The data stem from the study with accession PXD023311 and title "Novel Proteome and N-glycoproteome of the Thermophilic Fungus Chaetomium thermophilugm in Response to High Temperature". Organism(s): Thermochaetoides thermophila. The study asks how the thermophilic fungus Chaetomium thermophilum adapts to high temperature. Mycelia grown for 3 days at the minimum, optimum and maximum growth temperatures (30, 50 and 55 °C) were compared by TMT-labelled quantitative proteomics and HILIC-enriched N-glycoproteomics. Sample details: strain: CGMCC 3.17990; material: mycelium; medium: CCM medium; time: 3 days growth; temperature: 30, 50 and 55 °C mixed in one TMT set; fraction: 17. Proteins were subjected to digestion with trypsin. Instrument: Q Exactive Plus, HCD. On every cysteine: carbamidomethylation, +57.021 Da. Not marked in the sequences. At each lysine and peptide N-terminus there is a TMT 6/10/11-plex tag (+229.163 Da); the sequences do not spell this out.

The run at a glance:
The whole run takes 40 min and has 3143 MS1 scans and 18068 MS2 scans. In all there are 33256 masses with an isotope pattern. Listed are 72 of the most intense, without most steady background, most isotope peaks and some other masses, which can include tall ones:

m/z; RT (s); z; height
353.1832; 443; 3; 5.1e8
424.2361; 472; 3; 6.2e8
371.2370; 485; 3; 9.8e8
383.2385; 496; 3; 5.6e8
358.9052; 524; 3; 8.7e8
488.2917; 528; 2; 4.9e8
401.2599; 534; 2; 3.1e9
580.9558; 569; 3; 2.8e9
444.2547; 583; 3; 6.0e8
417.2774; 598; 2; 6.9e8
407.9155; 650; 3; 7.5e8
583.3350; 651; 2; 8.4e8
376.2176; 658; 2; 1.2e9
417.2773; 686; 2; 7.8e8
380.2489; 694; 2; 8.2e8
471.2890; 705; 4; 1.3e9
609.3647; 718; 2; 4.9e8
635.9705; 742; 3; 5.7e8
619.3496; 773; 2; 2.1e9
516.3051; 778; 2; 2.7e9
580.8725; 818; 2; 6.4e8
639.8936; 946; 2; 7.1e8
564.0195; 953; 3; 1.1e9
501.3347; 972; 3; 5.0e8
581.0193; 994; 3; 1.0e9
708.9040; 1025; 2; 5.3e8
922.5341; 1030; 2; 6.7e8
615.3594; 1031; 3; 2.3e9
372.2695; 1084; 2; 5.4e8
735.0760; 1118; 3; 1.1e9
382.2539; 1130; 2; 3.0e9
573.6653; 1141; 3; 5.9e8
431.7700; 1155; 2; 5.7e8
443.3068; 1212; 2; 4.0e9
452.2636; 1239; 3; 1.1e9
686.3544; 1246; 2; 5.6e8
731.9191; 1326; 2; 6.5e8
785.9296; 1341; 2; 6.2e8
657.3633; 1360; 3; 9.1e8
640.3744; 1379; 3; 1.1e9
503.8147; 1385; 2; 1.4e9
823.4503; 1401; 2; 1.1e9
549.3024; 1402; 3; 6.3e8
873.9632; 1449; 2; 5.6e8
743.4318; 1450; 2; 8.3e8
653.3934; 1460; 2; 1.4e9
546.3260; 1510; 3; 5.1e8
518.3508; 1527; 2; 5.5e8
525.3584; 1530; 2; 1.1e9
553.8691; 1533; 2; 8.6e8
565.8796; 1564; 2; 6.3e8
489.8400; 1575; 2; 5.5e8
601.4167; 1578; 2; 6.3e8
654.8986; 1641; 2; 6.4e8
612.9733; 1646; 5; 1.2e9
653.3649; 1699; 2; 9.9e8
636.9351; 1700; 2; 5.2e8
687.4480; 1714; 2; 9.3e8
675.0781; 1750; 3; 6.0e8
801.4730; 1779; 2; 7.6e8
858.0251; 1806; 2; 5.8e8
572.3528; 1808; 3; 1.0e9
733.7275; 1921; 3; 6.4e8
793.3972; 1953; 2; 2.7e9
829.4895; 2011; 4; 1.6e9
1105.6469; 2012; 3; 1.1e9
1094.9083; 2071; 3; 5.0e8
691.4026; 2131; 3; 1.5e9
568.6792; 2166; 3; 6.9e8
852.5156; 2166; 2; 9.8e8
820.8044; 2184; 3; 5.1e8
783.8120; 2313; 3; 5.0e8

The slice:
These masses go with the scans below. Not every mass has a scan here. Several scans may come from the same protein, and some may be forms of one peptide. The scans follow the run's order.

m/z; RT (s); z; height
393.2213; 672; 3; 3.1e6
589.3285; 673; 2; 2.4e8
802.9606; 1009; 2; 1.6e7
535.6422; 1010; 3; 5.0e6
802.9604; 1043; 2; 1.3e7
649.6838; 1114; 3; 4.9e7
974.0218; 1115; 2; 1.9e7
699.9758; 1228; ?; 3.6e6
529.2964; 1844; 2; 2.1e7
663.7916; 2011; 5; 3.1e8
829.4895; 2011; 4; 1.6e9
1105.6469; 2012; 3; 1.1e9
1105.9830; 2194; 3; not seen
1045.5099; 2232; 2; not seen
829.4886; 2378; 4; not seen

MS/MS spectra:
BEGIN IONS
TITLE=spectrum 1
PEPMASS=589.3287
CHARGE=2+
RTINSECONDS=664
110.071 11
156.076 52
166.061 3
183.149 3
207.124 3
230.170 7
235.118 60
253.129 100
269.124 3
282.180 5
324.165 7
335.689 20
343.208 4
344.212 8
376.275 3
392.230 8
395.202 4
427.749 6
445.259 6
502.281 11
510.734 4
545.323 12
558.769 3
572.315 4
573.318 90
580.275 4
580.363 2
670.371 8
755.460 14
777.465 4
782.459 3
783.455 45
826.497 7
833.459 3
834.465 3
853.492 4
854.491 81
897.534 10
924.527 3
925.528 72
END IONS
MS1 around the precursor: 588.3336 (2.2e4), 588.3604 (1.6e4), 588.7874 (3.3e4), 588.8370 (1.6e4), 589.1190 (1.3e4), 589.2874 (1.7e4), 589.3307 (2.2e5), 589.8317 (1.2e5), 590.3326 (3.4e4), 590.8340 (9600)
Match: NTGAPIAAPH
Confidence: 99%
Peak assignments: 253.129 y2; 573.318 b4; 854.491 b7; 925.528 b8; 235.118 y2-H2O; 156.076 y1; 783.455 b6; 755.460 a6; 545.323 a4; 502.281 b3; 110.071 imm. H; 897.534 a8; 344.212 b1; 670.371 b5; 324.165 y3; 230.170 whole tag; 826.497 a7; 445.259 b2; 282.180 internal-API; 395.202 y4

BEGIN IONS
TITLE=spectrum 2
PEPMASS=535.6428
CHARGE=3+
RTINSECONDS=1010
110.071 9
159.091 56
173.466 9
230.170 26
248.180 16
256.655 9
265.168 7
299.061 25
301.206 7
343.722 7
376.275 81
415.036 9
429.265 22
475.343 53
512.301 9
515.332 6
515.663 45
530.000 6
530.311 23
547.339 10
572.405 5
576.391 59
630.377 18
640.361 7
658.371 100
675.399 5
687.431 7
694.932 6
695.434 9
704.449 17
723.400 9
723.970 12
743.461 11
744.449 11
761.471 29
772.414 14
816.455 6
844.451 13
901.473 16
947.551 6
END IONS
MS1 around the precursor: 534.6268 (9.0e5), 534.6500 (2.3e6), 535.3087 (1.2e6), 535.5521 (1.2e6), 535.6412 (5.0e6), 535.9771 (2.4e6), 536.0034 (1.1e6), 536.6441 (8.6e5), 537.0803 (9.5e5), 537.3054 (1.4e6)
Match: AQTQWGQTVK
Confidence: 99%
Peak assignments: 658.371 b4; 376.275 y1; 576.391 y3; 159.091 imm. W; 475.343 y2; 761.471 y5; 230.170 whole tag; 530.311 b3; 429.265 b2; 630.377 a4; 704.449 y4; 901.473 b6; 844.451 b5; 744.449 y5-NH3; 743.461 y5-H2O; 512.301 b3-H2O; 301.206 b1; 640.361 b4-H2O; 343.722 y4-H2O++; 947.551 y6; 816.455 a5

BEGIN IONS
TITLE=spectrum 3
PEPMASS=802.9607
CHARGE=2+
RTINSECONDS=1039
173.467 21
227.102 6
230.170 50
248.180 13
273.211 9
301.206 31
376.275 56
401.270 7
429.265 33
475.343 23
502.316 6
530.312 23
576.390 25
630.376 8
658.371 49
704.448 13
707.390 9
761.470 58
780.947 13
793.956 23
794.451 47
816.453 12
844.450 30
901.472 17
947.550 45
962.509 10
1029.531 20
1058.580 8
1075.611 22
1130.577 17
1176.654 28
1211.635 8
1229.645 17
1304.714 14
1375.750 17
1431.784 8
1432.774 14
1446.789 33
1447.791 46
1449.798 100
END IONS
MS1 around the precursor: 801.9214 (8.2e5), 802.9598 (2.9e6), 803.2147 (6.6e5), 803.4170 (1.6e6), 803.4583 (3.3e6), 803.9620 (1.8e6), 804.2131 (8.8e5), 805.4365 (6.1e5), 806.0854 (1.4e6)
Same neutral mass as scan 2, at another charge and at about the same time. Recurring here: scan 2's b5, b6, y1, y2, y3, y4, y5 and y6.
Match: AQTQWGQTVK
Confidence: 99%
Peak assignments: 761.470 y5; 376.275 y1; 230.170 whole tag; 658.371 b4; 794.451 precursor-NH3++; 947.550 y6; 429.265 b2; 301.206 b1; 844.450 b5; 1176.654 y8; 576.390 y3; 530.312 b3; 793.956 precursor-H2O++; 475.343 y2; 1075.611 y7; 1029.531 b7; 1229.645 b9; 1130.577 b8; 901.472 b6; 1304.714 y9; 704.448 y4; 816.453 a5; 273.211 a1; 1058.580 y7-NH3; 1211.635 b9-H2O; 630.376 a4; 401.270 a2; 502.316 a3

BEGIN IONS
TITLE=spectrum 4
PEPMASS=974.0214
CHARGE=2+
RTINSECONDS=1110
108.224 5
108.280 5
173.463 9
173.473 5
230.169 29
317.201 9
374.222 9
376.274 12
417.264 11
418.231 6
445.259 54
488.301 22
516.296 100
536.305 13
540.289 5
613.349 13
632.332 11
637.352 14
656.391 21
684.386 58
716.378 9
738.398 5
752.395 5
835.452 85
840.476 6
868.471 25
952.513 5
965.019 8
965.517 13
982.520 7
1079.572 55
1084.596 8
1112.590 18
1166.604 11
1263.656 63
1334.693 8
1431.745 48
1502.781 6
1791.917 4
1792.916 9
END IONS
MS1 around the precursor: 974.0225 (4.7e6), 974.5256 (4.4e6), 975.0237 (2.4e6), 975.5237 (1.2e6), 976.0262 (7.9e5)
Match: SGAAPAPSPFPTTCK
Confidence: 99%
Peak assignments: 516.296 b4; 835.452 y5; 1263.656 y9; 684.386 b6; 1079.572 y7; 445.259 b3; 1431.745 y11; 230.169 whole tag; 868.471 b8; 488.301 a4; 656.391 a6; 1112.590 b10; 637.352 y3; 965.517 b9; 536.305 y2; 613.349 b5; 376.274 y1; 417.264 a3; 1166.604 y8; 632.332 y9++; 374.222 b2; 317.201 b1; 716.378 y11++; 1334.693 y10; 1084.596 a10; 965.019 precursor-H2O++; 982.520 y6; 1502.781 y12; 840.476 a8; 540.289 y7++; 738.398 y4

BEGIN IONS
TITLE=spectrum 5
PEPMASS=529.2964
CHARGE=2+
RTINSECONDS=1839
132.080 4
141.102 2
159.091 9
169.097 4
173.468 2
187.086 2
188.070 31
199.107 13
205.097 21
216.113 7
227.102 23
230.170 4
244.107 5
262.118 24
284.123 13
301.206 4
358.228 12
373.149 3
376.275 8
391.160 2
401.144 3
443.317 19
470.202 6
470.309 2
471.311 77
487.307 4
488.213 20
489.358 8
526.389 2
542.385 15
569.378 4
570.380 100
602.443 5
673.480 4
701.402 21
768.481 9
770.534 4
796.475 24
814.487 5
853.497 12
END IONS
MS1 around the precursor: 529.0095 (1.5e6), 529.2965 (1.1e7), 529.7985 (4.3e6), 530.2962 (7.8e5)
Match: AGIVPEGW
Confidence: 99%
Peak assignments: 570.380 b4; 471.311 b3; 796.475 b6; 262.118 y2; 227.102 internal-PE; 205.097 y1; 488.213 y4; 443.317 a3; 542.385 a4; 199.107 internal-PE-CO; 284.123 internal-PEG; 853.497 b7; 358.228 b2; 159.091 imm. W; 768.481 a6; 470.202 y4-H2O; 244.107 y2-H2O; 230.170 whole tag; 301.206 b1; 373.149 y3-H2O; 391.160 y3; 187.086 y1-H2O

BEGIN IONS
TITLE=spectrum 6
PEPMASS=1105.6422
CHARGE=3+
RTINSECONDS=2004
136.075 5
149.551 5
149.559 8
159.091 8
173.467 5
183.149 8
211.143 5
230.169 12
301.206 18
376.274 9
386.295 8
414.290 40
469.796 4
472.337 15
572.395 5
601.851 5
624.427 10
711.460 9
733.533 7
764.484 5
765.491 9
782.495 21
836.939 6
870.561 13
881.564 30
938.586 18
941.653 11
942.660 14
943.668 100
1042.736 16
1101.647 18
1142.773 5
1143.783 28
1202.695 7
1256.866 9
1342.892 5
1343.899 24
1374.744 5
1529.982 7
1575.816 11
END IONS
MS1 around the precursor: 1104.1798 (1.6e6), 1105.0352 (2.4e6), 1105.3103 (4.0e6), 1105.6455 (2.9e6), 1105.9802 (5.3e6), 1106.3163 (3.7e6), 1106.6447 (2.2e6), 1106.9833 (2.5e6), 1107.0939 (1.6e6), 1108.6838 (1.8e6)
Match: AIPLSAVGYTGDSNPLWSITVPLKK
Confidence: 99%
Peak assignments: 943.668 y4; 414.290 b2; 881.564 b7; 1143.783 y6; 1343.899 y8; 782.495 b6; 1101.647 b9; 301.206 b1; 938.586 b8; 1042.736 y5; 472.337 y4++; 870.561 y11++; 230.169 whole tag; 1575.816 b14; 624.427 b4; 765.491 y9++; 711.460 b5; 376.274 y1; 1256.866 y7; 386.295 a2; 159.091 imm. W; 183.149 internal-IP-CO; 1202.695 b10; 733.533 y2; 1529.982 y9; 211.143 internal-IP; 1374.744 b12; 572.395 y6++; 136.075 imm. Y; 764.484 b6-H2O

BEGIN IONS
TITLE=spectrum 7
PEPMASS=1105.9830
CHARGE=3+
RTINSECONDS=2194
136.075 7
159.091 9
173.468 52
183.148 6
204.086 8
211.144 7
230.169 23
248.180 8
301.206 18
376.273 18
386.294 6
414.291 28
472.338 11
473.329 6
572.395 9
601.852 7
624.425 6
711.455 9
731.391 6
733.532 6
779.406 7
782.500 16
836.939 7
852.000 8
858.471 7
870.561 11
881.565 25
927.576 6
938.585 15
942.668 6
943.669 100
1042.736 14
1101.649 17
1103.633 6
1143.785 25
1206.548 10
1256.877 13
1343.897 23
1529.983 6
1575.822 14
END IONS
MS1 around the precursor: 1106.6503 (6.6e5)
Match: AIPLSAVGYTGDSNPLWSITVPLKK as its M+1 isotope
Confidence: 99%
Peak assignments: 943.669 y4; 414.291 b2; 1143.785 y6; 881.565 b7; 1343.897 y8; 230.169 whole tag; 301.206 b1; 376.273 y1; 1101.649 b9; 782.500 b6; 938.585 b8; 1042.736 y5; 1575.822 b14; 1256.877 y7; 870.561 y11++; 472.338 y4++; 572.395 y6++; 711.455 b5; 159.091 imm. W; 136.075 imm. Y; 211.144 internal-IP; 1529.983 y9; 386.294 a2; 927.576 y12++; 733.532 y2; 624.425 b4; 183.148 internal-IP-CO

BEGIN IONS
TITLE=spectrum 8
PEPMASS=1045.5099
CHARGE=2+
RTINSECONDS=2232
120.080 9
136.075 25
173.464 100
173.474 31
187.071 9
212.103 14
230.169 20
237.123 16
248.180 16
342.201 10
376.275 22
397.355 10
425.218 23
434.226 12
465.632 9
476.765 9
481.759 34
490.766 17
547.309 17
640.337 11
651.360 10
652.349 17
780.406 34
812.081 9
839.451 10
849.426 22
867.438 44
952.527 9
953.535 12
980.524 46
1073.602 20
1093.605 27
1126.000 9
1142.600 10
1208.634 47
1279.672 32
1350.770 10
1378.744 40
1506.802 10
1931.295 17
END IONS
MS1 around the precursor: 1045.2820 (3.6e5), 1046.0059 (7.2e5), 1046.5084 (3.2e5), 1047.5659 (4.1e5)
Match: SSTFQSIIDAVQTYADD
Confidence: 99%
Peak assignments: 1208.634 b9; 980.524 b7; 867.438 b6; 1378.744 b11; 780.406 b5; 1279.672 b10; 1093.605 b8; 136.075 imm. Y; 849.426 b6-H2O; 230.169 whole tag; 652.349 b4; 1506.802 b12; 342.201 internal-IID; 952.527 a7; 187.071 internal-DA; 120.080 imm. F

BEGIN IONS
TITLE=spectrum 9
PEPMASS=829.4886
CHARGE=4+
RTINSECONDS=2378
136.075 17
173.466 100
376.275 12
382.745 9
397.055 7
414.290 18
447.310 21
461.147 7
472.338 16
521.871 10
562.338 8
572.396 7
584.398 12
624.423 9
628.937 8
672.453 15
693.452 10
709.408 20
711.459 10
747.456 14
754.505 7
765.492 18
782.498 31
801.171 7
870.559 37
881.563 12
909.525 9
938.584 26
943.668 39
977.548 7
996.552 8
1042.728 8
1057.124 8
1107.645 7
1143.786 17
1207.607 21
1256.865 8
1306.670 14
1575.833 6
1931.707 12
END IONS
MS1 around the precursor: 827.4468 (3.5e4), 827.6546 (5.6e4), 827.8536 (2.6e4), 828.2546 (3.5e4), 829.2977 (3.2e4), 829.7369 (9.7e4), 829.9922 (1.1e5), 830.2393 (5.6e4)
Same neutral mass as scan 6, in a different charge state, but 6 min later. Shared peaks include that scan's y4, y4++, y5, y6, y6++, y7, y9++ and y11++.
Match: AIPLSAVGYTGDSNPLWSITVPLKK
Confidence: 99%
Peak assignments: 943.668 y4; 870.559 y11++; 782.498 b6; 938.584 b8; 765.492 y9++; 414.290 b2; 136.075 imm. Y; 1143.786 y6; 472.338 y4++; 672.453 y8++; 881.563 b7; 376.275 y1; 711.459 b5; 521.871 y5++; 693.452 b5-H2O; 624.423 b4; 1042.728 y5; 628.937 y7++; 1057.124 y15++; 1256.865 y7; 572.396 y6++; 1107.645 y16++; 754.505 a6

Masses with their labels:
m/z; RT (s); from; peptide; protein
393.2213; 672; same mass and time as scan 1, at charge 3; NTGAPIAAPH; Glucoamylase (G0RZA2)
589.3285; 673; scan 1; NTGAPIAAPH; Glucoamylase (G0RZA2)
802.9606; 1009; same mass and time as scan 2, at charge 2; AQTQWGQTVK; Glucoamylase (G0RZA2)
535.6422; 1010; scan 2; AQTQWGQTVK; Glucoamylase (G0RZA2)
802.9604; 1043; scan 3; AQTQWGQTVK; Glucoamylase (G0RZA2)
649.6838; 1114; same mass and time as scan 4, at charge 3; SGAAPAPSPFPTTCK; Glucoamylase (G0RZA2)
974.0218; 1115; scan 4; SGAAPAPSPFPTTCK; Glucoamylase (G0RZA2)
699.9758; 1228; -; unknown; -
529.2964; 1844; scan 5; AGIVPEGW; Glucoamylase (G0RZA2)
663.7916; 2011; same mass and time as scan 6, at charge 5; AIPLSAVGYTGDSNPLWSITVPLKK; Glucoamylase (G0RZA2)
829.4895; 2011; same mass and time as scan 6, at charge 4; AIPLSAVGYTGDSNPLWSITVPLKK; Glucoamylase (G0RZA2)
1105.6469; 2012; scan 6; AIPLSAVGYTGDSNPLWSITVPLKK; Glucoamylase (G0RZA2)
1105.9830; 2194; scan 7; AIPLSAVGYTGDSNPLWSITVPLKK as its M+1 isotope; Glucoamylase (G0RZA2)
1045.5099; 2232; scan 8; SSTFQSIIDAVQTYADD; Glucoamylase (G0RZA2)
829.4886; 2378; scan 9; AIPLSAVGYTGDSNPLWSITVPLKK; Glucoamylase (G0RZA2)

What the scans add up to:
- Scans 1, 2, 3, 4, 5, 6, 7, 8 and 9: 6 peptides of Glucoamylase (CTHT_0002240, G0RZA2, Chaetomium thermophilum). These scans cover residues 438-454, 476-485, 501-508, 546-560, 573-582 and 598-622 of its 667 residues.